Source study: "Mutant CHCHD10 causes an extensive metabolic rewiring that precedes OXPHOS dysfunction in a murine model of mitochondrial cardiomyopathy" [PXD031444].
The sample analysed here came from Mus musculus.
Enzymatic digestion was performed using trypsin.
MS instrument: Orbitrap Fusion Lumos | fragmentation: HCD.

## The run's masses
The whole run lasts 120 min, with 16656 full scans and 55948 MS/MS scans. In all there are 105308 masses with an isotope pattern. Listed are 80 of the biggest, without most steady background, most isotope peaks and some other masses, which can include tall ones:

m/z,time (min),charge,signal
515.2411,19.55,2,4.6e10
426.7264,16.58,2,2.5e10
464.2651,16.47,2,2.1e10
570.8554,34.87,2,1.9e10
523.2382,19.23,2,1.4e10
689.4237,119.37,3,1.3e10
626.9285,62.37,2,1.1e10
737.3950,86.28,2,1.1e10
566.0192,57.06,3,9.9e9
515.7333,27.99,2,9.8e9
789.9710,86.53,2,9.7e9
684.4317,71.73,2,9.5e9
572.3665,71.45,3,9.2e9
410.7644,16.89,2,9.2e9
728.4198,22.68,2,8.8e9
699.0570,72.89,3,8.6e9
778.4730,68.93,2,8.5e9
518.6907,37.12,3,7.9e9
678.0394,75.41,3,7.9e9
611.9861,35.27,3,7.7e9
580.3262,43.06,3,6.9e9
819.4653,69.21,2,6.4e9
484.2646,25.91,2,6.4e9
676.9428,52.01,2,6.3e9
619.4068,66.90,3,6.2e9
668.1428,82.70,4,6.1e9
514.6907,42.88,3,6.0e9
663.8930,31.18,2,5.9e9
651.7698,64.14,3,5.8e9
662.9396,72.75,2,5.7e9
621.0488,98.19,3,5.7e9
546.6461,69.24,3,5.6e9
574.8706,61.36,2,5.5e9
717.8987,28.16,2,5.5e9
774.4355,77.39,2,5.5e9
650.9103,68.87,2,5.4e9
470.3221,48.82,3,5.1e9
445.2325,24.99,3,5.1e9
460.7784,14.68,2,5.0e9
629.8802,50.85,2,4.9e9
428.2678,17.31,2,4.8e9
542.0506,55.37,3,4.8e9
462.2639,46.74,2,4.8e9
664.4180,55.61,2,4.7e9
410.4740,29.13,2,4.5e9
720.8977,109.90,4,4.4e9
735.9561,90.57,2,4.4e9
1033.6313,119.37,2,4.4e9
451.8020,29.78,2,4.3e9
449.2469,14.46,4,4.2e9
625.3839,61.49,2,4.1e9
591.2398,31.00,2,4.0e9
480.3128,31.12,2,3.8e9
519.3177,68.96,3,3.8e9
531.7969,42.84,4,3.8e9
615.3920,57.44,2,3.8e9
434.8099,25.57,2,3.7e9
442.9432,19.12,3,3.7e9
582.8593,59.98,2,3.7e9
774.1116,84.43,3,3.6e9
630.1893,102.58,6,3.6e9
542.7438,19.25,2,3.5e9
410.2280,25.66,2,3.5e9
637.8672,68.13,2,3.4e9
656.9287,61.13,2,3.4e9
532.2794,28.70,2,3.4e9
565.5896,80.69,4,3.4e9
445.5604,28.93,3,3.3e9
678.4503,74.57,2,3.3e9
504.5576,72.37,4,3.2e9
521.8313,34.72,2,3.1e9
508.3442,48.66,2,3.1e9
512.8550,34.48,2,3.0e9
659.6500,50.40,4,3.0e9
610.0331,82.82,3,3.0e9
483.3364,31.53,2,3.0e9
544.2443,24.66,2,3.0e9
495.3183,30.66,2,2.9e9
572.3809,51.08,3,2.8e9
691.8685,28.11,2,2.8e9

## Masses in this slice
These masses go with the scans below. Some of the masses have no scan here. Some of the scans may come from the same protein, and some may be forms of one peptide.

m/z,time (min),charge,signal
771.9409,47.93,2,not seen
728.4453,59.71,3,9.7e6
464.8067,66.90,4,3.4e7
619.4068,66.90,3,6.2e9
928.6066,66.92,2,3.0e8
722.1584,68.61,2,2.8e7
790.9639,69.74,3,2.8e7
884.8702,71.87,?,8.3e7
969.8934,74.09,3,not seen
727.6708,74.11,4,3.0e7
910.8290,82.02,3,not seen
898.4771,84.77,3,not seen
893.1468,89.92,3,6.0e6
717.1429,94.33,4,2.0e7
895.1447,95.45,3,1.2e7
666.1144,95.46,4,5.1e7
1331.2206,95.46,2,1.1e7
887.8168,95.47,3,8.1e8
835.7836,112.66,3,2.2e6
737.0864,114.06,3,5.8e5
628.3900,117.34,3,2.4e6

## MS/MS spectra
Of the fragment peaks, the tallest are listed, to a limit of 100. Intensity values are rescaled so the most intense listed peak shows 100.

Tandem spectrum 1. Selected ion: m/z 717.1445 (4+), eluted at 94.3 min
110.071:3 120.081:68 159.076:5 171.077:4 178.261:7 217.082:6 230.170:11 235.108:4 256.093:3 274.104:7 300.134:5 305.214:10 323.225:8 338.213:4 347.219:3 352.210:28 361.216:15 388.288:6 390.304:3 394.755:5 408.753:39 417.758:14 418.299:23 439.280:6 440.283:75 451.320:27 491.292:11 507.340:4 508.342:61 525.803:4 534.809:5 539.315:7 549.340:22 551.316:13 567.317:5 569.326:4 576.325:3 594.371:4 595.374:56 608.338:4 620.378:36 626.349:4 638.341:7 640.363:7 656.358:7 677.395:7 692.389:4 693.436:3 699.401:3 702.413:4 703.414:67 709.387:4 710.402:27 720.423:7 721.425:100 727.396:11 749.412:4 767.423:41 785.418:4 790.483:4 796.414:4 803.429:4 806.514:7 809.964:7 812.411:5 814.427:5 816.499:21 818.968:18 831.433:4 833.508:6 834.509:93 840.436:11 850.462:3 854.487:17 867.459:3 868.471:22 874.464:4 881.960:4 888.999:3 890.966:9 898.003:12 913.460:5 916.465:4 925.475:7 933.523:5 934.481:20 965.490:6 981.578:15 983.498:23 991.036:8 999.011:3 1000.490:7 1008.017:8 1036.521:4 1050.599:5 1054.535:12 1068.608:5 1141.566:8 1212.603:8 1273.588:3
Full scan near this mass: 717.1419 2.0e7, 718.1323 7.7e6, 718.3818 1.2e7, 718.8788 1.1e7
Rank 1: DRFTDILVRHQSFVLVGETGSGK[+304.2071]
P(correct): 0.45
Protein: ATP-dependent RNA helicase DHX15 (Dhx15, O35286), if the peptide is right
Fragment ions:
mz,ion
110.071,imm. H
120.081,imm. F
305.214,whole tag
451.320,y1
508.342,y2
595.374,y3
699.401,y11++
1050.599,y17-H2O++

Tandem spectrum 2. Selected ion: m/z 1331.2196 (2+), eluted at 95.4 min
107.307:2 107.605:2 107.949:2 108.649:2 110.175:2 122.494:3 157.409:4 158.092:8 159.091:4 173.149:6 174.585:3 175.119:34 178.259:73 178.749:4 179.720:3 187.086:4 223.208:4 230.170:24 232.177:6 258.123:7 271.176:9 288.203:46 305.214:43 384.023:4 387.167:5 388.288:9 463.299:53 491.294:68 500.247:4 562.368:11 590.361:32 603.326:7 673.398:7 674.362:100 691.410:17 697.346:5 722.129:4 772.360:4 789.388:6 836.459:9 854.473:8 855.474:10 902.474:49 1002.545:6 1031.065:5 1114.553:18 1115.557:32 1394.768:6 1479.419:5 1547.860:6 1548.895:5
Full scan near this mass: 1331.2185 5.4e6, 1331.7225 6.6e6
Rank 1: [+304.2071]-WVTYFNK[+304.2071]PDIDAWELR
P(correct): 0.99
Protein: Cytochrome c oxidase subunit 5A, mitochondrial (Cox5a, P12787)
Fragment ions:
mz,ion
158.092,y1-NH3
159.091,imm. W
175.119,y1
258.123,internal AW
271.176,y2-NH3
288.203,y2
305.214,whole tag
387.167,internal AWE
463.299,a1
491.294,b1
500.247,y8-H2O++
562.368,a2
590.361,b2
603.326,y4
673.398,b3-H2O
674.362,y5
691.410,b3
772.360,y6-NH3
789.388,y6
836.459,b4-H2O
854.473,b4
902.474,y7
1114.553,y9

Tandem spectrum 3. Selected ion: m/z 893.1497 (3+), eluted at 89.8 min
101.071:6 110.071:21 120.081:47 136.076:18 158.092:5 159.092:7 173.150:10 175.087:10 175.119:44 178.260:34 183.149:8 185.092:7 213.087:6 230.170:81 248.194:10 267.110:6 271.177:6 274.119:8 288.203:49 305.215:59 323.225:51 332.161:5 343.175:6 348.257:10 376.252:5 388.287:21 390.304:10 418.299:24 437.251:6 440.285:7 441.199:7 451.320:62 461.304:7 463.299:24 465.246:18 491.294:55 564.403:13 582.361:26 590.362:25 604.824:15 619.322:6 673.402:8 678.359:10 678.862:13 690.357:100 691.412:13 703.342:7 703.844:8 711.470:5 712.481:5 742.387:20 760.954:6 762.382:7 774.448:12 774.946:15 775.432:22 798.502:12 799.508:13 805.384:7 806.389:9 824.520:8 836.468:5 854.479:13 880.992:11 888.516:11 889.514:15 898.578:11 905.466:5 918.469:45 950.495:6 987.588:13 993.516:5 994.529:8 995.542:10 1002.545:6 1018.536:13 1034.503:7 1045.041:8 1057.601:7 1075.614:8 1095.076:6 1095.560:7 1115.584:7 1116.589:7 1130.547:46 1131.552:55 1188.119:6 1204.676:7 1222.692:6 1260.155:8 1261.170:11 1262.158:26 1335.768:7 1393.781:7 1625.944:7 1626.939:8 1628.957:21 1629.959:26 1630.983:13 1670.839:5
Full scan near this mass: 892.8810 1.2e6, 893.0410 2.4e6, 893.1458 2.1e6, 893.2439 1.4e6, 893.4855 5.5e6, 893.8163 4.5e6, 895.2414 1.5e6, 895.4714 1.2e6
Against scan 2, the neutral mass is about 16.00 Da heavier. The peaks in common include that scan's b1, b2, b3, b4, y1 and y2. Shifted by that mass: that scan's y4 to 619.322, y5 to 690.357, y6 to 805.384, y7 to 918.469, y9 to 1130.547.
Rank 1: [+304.2071]-WVTYFNK[+304.2071]PDIDAW[+15.9949]ELR
P(correct): 0.75
Protein: Cytochrome c oxidase subunit 5A, mitochondrial (Cox5a, P12787), if the peptide is right
Fragment ions:
mz,ion
120.081,imm. F
136.076,imm. Y
158.092,y1-NH3
159.092,imm. W
175.119,y1
271.177,y2-NH3
288.203,y2
305.215,whole tag
441.199,internal PDID
463.299,a1
491.294,b1
590.362,b2
619.322,y4
673.402,b3-H2O
690.357,y5
691.412,b3
774.448,b7++
774.946,b7++ isotope
805.384,y6
836.468,b4-H2O
854.479,b4
918.469,y7
1115.584,b6
1116.589,b6 isotope
1130.547,y9
1131.552,y9 isotope
1626.939,b8-H2O

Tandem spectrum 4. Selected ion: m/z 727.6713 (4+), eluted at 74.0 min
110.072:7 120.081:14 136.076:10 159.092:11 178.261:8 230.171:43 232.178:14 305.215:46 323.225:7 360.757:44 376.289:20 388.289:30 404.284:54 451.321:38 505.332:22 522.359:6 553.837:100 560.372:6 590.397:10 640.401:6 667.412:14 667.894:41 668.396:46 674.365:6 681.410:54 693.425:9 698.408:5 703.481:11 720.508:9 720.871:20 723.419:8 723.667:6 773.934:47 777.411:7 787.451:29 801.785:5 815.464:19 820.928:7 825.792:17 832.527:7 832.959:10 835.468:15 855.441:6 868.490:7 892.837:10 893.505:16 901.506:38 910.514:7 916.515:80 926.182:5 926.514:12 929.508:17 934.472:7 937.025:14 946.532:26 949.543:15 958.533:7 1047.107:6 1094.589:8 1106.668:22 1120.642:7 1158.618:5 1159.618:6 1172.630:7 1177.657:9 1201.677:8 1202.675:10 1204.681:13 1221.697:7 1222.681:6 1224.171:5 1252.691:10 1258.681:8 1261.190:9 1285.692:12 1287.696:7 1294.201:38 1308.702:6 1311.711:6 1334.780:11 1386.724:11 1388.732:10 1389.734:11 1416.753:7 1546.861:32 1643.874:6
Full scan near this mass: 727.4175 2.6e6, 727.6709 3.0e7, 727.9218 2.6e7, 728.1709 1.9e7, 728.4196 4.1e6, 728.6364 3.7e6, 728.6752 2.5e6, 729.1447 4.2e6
Rank 1: [+304.2071]-VTYFNK[+304.2071]PDIDAWELRK[+304.2071]
P(correct): 0.99
Protein: Cytochrome c oxidase subunit 5A, mitochondrial (Cox5a, P12787)
Fragment ions:
mz,ion
120.081,imm. F
136.076,imm. Y
159.092,imm. W
305.215,whole tag
360.757,y3++
376.289,a1
404.284,b1
451.321,y1
505.332,b2
553.837,y6++
590.397,y2-NH3
640.401,a3
667.894,y8++
668.396,b3
681.410,b6++
698.408,y12+++
703.481,y3-NH3
720.508,y3
723.419,prec-NH3++++
723.667,prec-NH3++++ isotope
773.934,y10++
787.451,b8++
801.785,y14+++
815.464,b4
832.527,y4-NH3
835.468,y15+++
901.506,b10++
929.508,b5
937.025,b11++
1047.107,y12++
1094.589,b13++
1106.668,y6
1120.642,y13++
1221.697,y7
1252.691,y15++
1334.780,y8
1546.861,y10

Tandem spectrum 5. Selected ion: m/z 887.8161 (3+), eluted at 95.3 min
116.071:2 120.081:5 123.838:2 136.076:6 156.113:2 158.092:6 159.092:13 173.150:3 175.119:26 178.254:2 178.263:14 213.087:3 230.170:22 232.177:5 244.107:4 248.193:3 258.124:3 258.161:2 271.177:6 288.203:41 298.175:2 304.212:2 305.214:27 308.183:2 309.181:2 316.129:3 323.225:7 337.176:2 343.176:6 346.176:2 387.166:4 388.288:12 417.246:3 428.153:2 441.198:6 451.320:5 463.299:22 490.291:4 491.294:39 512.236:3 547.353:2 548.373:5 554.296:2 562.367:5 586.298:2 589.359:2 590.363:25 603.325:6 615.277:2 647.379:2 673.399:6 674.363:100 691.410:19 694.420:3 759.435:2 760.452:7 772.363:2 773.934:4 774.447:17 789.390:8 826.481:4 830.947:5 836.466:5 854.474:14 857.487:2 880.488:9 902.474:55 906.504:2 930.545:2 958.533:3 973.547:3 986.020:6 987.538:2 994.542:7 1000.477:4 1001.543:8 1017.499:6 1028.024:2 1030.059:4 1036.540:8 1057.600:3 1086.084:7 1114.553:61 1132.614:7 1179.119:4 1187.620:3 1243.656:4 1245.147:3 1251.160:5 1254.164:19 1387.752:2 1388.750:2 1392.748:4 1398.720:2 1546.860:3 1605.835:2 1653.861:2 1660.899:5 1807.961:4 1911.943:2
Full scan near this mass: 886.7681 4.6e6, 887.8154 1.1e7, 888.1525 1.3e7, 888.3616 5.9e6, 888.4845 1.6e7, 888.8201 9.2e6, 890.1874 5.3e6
The same neutral mass as scan 2, in a different charge state and at about the same time. The peaks in common include that scan's b4, y1, y2, y4, y5, y6, y7 and y9.
Rank 1: [+304.2071]-WVTYFNK[+304.2071]PDIDAWELR
P(correct): 0.99
Protein: Cytochrome c oxidase subunit 5A, mitochondrial (Cox5a, P12787)
Fragment ions:
mz,ion
120.081,imm. F
136.076,imm. Y
158.092,y1-NH3
159.092,imm. W
175.119,y1
213.087,internal PD
258.124,internal AW
271.177,y2-NH3
288.203,y2
305.214,whole tag
316.129,internal WE
387.166,internal AWE
417.246,y3
441.198,internal PDID
463.299,a1
491.294,b1
512.236,internal PDIDA
547.353,internal NK[+304.2071]
562.367,a2
586.298,y4-NH3
590.363,b2
603.325,y4
673.399,b3-H2O
674.363,y5
691.410,b3
694.420,internal FNK[+304.2071]
759.435,internal NK[+304.2071]PD
772.363,y6-NH3
773.934,y10++
774.447,b7++
789.390,y6
826.481,a4
830.947,y11++
836.466,b4-H2O
854.474,b4
857.487,internal YFNK[+304.2071]
880.488,b9++
902.474,y7
973.547,a5
986.020,y13++
994.542,b11++
1000.477,y8-NH3
1001.543,b5
1017.499,y8
1028.024,y14-NH3++
1030.059,b12++
1036.540,y14++
1086.084,y15++
1114.553,y9
1179.119,b14-NH3++
1187.620,b14++
1546.860,y10
1660.899,y11
1807.961,y12

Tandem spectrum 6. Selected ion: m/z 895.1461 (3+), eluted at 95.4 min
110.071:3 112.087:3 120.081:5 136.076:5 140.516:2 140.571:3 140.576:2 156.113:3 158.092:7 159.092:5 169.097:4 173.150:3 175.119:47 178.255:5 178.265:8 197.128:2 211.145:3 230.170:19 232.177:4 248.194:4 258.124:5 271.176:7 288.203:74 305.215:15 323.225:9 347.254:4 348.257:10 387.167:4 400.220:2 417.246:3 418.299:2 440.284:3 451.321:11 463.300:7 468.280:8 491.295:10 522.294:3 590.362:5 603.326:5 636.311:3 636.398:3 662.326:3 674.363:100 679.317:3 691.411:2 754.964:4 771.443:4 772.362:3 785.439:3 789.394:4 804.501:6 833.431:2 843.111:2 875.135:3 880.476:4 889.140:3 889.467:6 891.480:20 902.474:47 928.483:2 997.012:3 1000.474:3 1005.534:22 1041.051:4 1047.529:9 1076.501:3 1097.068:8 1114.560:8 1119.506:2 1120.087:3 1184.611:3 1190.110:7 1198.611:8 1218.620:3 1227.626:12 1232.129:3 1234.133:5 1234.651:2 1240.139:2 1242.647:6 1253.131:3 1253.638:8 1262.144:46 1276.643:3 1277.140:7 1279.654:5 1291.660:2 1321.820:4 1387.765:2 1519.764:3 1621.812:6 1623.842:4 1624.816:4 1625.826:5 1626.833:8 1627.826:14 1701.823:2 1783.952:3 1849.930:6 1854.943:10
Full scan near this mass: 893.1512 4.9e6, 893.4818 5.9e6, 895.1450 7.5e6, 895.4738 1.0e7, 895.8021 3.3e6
Rank 1: unidentified

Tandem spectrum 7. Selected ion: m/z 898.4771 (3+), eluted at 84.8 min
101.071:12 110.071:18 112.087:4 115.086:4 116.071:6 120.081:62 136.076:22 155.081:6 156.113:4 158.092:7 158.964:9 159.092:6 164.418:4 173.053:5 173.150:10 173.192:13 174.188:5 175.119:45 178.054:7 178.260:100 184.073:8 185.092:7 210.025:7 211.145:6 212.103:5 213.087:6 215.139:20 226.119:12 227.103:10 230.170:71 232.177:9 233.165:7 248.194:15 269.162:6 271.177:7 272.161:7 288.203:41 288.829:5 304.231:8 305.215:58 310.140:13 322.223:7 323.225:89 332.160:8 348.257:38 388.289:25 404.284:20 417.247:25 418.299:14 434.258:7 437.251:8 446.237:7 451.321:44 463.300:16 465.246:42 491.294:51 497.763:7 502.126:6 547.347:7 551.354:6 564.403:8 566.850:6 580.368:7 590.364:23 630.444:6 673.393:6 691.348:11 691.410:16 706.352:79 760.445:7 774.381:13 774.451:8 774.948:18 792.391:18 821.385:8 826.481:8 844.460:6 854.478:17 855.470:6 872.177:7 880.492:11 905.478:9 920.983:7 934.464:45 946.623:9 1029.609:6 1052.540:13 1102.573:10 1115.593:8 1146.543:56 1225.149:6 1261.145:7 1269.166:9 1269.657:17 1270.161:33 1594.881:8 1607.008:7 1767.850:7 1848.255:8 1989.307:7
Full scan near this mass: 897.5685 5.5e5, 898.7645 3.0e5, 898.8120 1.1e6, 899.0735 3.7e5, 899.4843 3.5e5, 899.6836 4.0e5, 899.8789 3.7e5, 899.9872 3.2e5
Against scan 5, the neutral mass is about 31.98 Da heavier. Recurring here: that scan's b2, b3, b4, b7++, b9++, y1, y2 and y3. Moved by the same mass, divided by the ion's charge: that scan's y5 to 706.352, y6 to 821.385, y7 to 934.464, y9 to 1146.543, y14++ to 1052.540.
Rank 1: [+304.2071]-WVTYFNK[+304.2071]PDIDAW[+31.9898]ELR
P(correct): 0.90
Protein: Cytochrome c oxidase subunit 5A, mitochondrial (Cox5a, P12787)
Fragment ions:
mz,ion
112.087,imm. R-NH3
120.081,imm. F
136.076,imm. Y
158.092,y1-NH3
159.092,imm. W
175.119,y1
271.177,y2-NH3
288.203,y2
305.215,whole tag
417.247,y3
463.300,a1
491.294,b1
590.364,b2
673.393,b3-H2O
691.410,b3
706.352,y5
774.451,b7++
821.385,y6
826.481,a4
854.478,b4
880.492,b9++
934.464,y7
1052.540,y14++
1115.593,b6
1146.543,y9

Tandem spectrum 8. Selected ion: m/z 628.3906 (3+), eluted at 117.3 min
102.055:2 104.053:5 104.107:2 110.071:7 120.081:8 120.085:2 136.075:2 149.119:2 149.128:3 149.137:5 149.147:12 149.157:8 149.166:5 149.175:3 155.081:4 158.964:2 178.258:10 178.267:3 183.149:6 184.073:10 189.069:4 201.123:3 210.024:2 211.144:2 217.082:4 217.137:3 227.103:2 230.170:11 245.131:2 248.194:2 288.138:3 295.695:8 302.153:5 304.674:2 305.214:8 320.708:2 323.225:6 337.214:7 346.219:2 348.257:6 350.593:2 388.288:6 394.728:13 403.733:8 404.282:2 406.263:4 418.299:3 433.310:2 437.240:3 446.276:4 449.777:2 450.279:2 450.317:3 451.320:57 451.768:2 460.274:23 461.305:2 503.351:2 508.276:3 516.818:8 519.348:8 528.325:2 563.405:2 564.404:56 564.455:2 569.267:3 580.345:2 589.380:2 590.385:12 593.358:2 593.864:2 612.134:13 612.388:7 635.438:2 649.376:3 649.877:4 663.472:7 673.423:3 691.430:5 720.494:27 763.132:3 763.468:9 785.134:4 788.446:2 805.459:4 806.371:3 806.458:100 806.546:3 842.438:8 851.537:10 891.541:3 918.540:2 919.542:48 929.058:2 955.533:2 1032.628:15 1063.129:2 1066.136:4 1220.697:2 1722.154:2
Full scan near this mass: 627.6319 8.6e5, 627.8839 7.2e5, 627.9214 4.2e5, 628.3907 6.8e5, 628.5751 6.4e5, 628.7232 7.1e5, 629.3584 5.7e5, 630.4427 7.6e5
Rank 1: [+304.2071]-TLATDILMGVLK[+304.2071]
P(correct): 0.99
Protein: ATP-dependent RNA helicase DHX15 (Dhx15, O35286)
Fragment ions:
mz,ion
104.053,imm. M
189.069,internal MG
217.082,internal TD
217.137,internal LM-CO
245.131,internal LM
288.138,internal MGV
302.153,internal LMG
305.214,whole tag
406.263,b1
433.310,y1-H2O
451.320,y1
519.348,b2
564.404,y2
590.385,b3
663.472,y3
673.423,b4-H2O
691.430,b4
720.494,y4
788.446,b5-H2O
806.458,b5
851.537,y5
891.541,a6
919.542,b6
1032.628,b7
1220.697,b9

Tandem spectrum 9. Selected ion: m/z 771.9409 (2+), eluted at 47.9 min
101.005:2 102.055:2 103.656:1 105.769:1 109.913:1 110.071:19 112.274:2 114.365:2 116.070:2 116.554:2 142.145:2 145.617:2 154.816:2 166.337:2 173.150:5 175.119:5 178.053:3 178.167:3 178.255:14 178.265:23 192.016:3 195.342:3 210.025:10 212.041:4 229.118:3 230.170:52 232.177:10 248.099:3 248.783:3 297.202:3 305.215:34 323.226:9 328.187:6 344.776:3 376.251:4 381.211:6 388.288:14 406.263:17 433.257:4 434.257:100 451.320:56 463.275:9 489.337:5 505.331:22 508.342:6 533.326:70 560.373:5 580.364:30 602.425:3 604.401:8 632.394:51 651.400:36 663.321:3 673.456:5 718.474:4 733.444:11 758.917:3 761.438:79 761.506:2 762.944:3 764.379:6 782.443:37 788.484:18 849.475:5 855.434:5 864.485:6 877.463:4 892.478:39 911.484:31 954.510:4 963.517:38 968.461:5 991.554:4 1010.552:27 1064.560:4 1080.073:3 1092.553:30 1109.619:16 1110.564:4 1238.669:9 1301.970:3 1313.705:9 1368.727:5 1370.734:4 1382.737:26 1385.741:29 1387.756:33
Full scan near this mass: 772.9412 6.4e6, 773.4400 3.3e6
Rank 1: [+304.2071]-EVVEMAEK[+304.2071]
P(correct): 0.99
Protein: Phytanoyl-CoA dioxygenase, peroxisomal (Phyh, O35386)
Fragment ions:
mz,ion
102.055,imm. E
229.118,internal VE
305.215,whole tag
328.187,internal VVE
406.263,a1
434.257,b1
451.320,y1
505.331,a2
533.326,b2
580.364,y2
604.401,a3
632.394,b3
651.400,y3
733.444,a4
761.438,b4
782.443,y4
864.485,a5
892.478,b5
911.484,y5
963.517,b6
1010.552,y6
1064.560,a7
1092.553,b7
1109.619,y7

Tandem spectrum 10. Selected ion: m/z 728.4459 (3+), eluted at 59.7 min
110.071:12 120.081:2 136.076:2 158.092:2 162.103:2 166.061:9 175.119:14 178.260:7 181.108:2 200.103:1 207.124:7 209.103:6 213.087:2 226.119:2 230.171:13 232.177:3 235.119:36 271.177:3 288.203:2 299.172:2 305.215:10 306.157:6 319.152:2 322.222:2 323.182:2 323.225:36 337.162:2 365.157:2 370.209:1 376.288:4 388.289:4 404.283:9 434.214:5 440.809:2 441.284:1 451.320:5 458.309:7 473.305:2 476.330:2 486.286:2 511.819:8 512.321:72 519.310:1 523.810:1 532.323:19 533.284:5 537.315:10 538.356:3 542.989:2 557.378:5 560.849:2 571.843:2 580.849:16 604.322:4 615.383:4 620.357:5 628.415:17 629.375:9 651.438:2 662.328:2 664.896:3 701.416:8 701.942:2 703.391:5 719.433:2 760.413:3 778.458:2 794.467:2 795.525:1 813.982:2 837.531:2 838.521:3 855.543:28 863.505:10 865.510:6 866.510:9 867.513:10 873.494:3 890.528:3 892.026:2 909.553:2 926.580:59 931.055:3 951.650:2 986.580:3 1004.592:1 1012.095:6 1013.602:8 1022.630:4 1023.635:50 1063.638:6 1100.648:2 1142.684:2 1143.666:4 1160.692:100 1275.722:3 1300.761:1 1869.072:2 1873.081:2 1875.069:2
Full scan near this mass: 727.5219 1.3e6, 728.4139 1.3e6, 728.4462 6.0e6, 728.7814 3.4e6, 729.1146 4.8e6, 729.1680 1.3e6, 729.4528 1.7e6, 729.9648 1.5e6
Rank 1: not identified

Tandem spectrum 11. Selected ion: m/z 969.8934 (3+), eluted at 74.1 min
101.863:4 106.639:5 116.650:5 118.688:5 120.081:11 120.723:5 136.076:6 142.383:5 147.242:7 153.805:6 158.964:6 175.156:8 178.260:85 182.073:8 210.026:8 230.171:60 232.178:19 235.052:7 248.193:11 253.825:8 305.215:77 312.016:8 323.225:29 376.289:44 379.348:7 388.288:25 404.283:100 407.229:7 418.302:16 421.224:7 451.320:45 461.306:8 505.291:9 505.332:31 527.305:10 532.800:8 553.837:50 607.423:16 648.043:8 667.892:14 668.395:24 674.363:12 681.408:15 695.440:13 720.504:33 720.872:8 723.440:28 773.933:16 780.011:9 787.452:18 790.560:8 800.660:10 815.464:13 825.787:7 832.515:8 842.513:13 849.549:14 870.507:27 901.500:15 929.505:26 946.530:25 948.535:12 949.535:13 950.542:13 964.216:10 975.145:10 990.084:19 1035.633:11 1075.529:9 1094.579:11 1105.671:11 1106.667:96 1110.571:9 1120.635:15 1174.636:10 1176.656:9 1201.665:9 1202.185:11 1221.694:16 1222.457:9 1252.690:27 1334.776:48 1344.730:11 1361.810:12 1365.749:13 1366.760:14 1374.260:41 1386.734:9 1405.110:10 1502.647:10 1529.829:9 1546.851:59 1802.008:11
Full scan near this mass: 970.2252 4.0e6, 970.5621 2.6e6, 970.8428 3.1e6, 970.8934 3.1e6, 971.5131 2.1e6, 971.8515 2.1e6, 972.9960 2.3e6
The same neutral mass as scan 4, at another charge and at about the same time. The peaks in common include scan 4's y6++, y7, y8, y8++, y10, y10++, y13++ and y15++.
Rank 1: [+304.2071]-VTYFNK[+304.2071]PDIDAWELRK[+304.2071]
P(correct): 0.99
Protein: Cytochrome c oxidase subunit 5A, mitochondrial (Cox5a, P12787)
Fragment ions:
mz,ion
120.081,imm. F
136.076,imm. Y
305.215,whole tag
376.289,a1
404.283,b1
451.320,y1
505.332,b2
553.837,y6++
607.423,y2
667.892,y8++
668.395,b3
681.408,b6++
720.504,y3
773.933,y10++
787.452,b8++
815.464,b4
832.515,y4-NH3
849.549,y4
901.500,b10++
929.505,b5
964.216,prec-NH3+++
990.084,y11++
1035.633,y5
1094.579,b13++
1106.667,y6
1120.635,y13++
1221.694,y7
1252.690,y15++
1334.776,y8
1361.810,b6
1529.829,y10-NH3
1546.851,y10
1802.008,b10

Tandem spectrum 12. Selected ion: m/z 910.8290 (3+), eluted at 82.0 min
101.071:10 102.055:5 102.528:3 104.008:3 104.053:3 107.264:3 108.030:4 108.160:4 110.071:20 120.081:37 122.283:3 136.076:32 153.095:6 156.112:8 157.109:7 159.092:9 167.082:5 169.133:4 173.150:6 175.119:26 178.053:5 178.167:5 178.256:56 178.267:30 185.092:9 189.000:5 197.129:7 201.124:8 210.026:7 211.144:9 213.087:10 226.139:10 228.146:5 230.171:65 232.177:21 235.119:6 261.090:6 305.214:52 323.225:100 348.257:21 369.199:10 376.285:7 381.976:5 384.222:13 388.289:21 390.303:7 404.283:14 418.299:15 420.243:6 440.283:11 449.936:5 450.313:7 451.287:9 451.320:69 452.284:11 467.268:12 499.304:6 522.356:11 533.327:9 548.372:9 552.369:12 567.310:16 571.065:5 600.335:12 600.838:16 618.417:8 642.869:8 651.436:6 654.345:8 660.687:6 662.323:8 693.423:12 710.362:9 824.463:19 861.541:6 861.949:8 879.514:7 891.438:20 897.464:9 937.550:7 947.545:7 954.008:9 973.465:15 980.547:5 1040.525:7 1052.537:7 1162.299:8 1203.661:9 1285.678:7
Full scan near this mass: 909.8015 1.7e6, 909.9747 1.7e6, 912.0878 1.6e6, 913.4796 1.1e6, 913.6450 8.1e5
Rank 1: no confident match

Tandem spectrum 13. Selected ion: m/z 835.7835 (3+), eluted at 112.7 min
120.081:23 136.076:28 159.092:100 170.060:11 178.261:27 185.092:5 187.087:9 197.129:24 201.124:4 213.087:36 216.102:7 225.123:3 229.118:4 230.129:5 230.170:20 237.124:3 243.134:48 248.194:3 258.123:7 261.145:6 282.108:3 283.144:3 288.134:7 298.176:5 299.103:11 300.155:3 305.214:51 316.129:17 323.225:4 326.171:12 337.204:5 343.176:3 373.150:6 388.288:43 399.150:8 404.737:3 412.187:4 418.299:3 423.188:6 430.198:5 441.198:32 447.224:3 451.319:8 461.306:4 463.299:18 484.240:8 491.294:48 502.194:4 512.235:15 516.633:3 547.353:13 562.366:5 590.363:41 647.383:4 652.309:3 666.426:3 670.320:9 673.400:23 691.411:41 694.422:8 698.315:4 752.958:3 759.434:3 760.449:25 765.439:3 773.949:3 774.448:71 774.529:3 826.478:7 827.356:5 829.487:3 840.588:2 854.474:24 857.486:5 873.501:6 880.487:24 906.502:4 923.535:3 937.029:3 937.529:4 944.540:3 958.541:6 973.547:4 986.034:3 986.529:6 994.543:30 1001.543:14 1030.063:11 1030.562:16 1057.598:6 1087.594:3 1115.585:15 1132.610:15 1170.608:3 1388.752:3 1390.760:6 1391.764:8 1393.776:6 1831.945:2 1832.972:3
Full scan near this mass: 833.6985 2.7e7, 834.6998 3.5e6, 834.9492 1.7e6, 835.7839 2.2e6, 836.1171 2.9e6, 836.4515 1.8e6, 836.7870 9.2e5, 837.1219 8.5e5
Relative to scan 2, the neutral mass is about 156.10 Da lighter. The peaks in common include that scan's b1, b2, b3 and b4. Moved by the same mass: that scan's y4 to 447.224 (y3 here).
Rank 1: [+304.2071]-WVTYFNK[+304.2071]PDIDAWEL
P(correct): 0.99
Protein: Cytochrome c oxidase subunit 5A, mitochondrial (Cox5a, P12787)
Fragment ions:
mz,ion
120.081,imm. F
136.076,imm. Y
159.092,imm. W
185.092,internal PD-CO
201.124,internal VT
213.087,internal PD
229.118,internal DI
230.129,internal AW-CO
243.134,y2-H2O
258.123,internal AW
261.145,y2
288.134,internal WE-CO
300.155,internal IDA
305.214,whole tag
316.129,internal WE
326.171,internal PDI
373.150,internal DAW
412.187,internal TYF
441.198,internal PDID
447.224,y3
463.299,a1
491.294,b1
502.194,internal DAWE
512.235,internal PDIDA
547.353,internal NK[+304.2071]
562.366,a2
590.363,b2
673.400,b3-H2O
691.411,b3
694.422,internal FNK[+304.2071]
698.315,internal PDIDAW
759.434,internal NK[+304.2071]PD
765.439,b7-H2O++
774.448,b7++
826.478,a4
854.474,b4
857.486,internal YFNK[+304.2071]
880.487,b9++
937.029,b10++
937.529,b10++ isotope
973.547,a5
986.034,b11-NH3++
986.529,b11-NH3++ isotope
994.543,b11++
1001.543,b5
1030.063,b12++
1030.562,b12++ isotope
1087.594,a6
1115.585,b6
1390.760,y9
1391.764,y9 isotope

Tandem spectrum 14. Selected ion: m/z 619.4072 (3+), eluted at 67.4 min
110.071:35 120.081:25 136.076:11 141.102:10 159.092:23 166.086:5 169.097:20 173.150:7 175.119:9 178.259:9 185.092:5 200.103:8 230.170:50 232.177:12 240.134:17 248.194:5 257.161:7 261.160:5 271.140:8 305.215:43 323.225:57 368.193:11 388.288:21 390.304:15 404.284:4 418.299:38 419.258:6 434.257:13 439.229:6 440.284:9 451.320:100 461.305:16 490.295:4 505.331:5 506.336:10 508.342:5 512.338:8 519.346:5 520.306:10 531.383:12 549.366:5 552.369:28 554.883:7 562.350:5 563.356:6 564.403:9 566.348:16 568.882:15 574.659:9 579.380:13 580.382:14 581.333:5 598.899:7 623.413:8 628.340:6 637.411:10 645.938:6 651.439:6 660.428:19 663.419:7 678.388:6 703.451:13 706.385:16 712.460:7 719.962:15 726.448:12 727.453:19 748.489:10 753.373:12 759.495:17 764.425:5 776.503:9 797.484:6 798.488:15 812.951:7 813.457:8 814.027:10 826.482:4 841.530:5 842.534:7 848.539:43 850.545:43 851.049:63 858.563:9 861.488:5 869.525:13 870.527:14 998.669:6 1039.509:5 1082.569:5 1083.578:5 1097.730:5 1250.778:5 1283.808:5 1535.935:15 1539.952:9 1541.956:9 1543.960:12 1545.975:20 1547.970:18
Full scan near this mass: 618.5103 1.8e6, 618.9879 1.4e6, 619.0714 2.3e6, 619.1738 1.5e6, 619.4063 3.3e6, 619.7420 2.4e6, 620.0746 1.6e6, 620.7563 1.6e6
Rank 1: [+304.2071]-ILEVVK[+304.2071]DK[+304.2071]
P(correct): 0.99
Protein: Cytochrome c oxidase subunit 5A, mitochondrial (Cox5a, P12787)
Fragment ions:
mz,ion
305.215,whole tag
390.304,a1
418.299,b1
451.320,y1
531.383,b2
549.366,y4++
566.348,y2
598.899,y5++
645.938,b6++
660.428,b3
663.419,y6++
703.451,b7++
719.962,y7++
759.495,b4
858.563,b5
1097.730,y4

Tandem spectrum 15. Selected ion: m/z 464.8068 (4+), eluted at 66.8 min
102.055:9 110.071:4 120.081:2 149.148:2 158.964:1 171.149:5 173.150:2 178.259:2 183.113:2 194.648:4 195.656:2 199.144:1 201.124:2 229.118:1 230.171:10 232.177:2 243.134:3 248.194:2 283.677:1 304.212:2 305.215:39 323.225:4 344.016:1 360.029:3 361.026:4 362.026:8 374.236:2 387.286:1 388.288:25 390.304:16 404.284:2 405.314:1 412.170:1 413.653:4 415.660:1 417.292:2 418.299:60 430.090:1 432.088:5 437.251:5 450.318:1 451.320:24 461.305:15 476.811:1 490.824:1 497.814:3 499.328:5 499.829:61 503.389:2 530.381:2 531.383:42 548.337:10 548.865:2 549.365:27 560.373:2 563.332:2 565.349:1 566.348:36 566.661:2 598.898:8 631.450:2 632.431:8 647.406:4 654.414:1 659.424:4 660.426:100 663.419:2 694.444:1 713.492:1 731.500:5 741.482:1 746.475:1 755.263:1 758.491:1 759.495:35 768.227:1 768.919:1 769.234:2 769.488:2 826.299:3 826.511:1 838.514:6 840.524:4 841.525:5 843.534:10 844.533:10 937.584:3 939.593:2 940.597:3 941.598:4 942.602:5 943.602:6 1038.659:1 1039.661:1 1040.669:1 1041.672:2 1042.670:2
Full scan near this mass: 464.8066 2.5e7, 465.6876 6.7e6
Same neutral mass as scan 14, in a different charge state. Recurring here: scan 14's b2, b3, b4, y1, y2, y4++, y5++ and y6++.
Rank 1: [+304.2071]-ILEVVK[+304.2071]DK[+304.2071]
P(correct): 0.99
Protein: Cytochrome c oxidase subunit 5A, mitochondrial (Cox5a, P12787)
Fragment ions:
mz,ion
102.055,imm. E
171.149,internal VV-CO
199.144,internal VV
201.124,internal EV-CO
229.118,internal EV
243.134,internal LE
283.677,y2++
305.215,whole tag
390.304,a1
418.299,b1
451.320,y1
490.824,y3-H2O++
499.829,y3++
503.389,a2
531.383,b2
548.337,y2-H2O
549.365,y4++
566.348,y2
598.898,y5++
631.450,internal VVK[+304.2071]
632.431,a3
647.406,internal VK[+304.2071]D
654.414,y6-H2O++
660.426,b3
663.419,y6++
694.444,b7-H2O++
731.500,a4
741.482,b4-H2O
746.475,internal VVK[+304.2071]D
759.495,b4

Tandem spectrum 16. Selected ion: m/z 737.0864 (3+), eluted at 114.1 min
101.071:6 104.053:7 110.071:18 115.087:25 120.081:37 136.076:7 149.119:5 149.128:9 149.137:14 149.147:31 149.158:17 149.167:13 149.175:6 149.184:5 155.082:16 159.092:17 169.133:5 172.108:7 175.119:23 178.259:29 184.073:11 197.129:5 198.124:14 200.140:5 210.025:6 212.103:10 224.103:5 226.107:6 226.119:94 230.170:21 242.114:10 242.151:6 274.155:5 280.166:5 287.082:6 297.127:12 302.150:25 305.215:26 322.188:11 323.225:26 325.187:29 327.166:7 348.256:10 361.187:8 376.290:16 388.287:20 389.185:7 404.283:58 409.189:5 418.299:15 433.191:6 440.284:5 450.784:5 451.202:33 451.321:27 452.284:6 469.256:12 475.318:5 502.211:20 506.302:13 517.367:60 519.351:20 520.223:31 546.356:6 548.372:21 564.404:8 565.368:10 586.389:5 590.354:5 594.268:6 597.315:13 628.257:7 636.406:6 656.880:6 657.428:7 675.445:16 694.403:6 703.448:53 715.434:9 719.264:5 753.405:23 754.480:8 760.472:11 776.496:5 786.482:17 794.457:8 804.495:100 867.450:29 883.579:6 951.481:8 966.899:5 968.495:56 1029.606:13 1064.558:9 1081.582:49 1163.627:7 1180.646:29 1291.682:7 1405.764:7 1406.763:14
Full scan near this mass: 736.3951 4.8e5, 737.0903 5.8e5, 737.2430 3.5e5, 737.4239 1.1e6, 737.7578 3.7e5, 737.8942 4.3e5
Rank 1: [+304.2071]-VLWTPQVLTNGVQFFR
P(correct): 0.99
Protein: Galactose mutarotase (Galm, Q8K157)
Fragment ions:
mz,ion
101.071,imm. Q
120.081,imm. F
159.092,imm. W
175.119,y1
198.124,internal PQ-CO
226.119,internal PQ
305.215,whole tag
322.188,y2
325.187,internal PQV
327.166,internal TPQ
376.290,a1
404.283,b1
469.256,y3
517.367,b2
597.315,y4
703.448,b3
753.405,y6
776.496,a4
786.482,b4-H2O
804.495,b4
867.450,y7
968.495,y8
1029.606,b6
1064.558,y9-NH3
1081.582,y9
1163.627,y10-NH3
1180.646,y10
1291.682,y11-NH3
1405.764,y12

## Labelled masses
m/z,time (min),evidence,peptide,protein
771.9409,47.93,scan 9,[+304.2071]-EVVEMAEK[+304.2071],Phyh
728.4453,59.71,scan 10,unknown,-
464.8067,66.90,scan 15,[+304.2071]-ILEVVK[+304.2071]DK[+304.2071],Cox5a
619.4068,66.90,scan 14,[+304.2071]-ILEVVK[+304.2071]DK[+304.2071],Cox5a
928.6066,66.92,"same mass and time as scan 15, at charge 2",[+304.2071]-ILEVVK[+304.2071]DK[+304.2071],Cox5a
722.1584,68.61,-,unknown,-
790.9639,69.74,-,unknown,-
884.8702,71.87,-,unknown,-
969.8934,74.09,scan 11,[+304.2071]-VTYFNK[+304.2071]PDIDAWELRK[+304.2071],Cox5a
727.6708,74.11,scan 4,[+304.2071]-VTYFNK[+304.2071]PDIDAWELRK[+304.2071],Cox5a
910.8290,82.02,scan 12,unknown,-
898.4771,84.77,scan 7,[+304.2071]-WVTYFNK[+304.2071]PDIDAW[+31.9898]ELR,Cox5a
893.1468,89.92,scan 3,[+304.2071]-WVTYFNK[+304.2071]PDIDAW[+15.9949]ELR (uncertain),"Cox5a, if the peptide is right"
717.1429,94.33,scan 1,DRFTDILVRHQSFVLVGETGSGK[+304.2071] (only a guess),"Dhx15, if the peptide is right"
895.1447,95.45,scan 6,unknown,-
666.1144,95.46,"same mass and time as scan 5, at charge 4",[+304.2071]-WVTYFNK[+304.2071]PDIDAWELR,Cox5a
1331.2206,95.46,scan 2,[+304.2071]-WVTYFNK[+304.2071]PDIDAWELR,Cox5a
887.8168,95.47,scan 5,[+304.2071]-WVTYFNK[+304.2071]PDIDAWELR,Cox5a
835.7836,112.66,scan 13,[+304.2071]-WVTYFNK[+304.2071]PDIDAWEL,Cox5a
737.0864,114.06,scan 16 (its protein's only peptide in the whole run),[+304.2071]-VLWTPQVLTNGVQFFR,Galm (rests on one peptide)
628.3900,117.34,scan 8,[+304.2071]-TLATDILMGVLK[+304.2071],Dhx15

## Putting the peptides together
- Scans 2, 4, 5, 7, 11, 13, 14 and 15: 4 peptides of Cytochrome c oxidase subunit 5A, mitochondrial (Cox5a, P12787). These scans cover residues 52-68 and 104-111 of its 146 residues. Scan 3 may belong here too.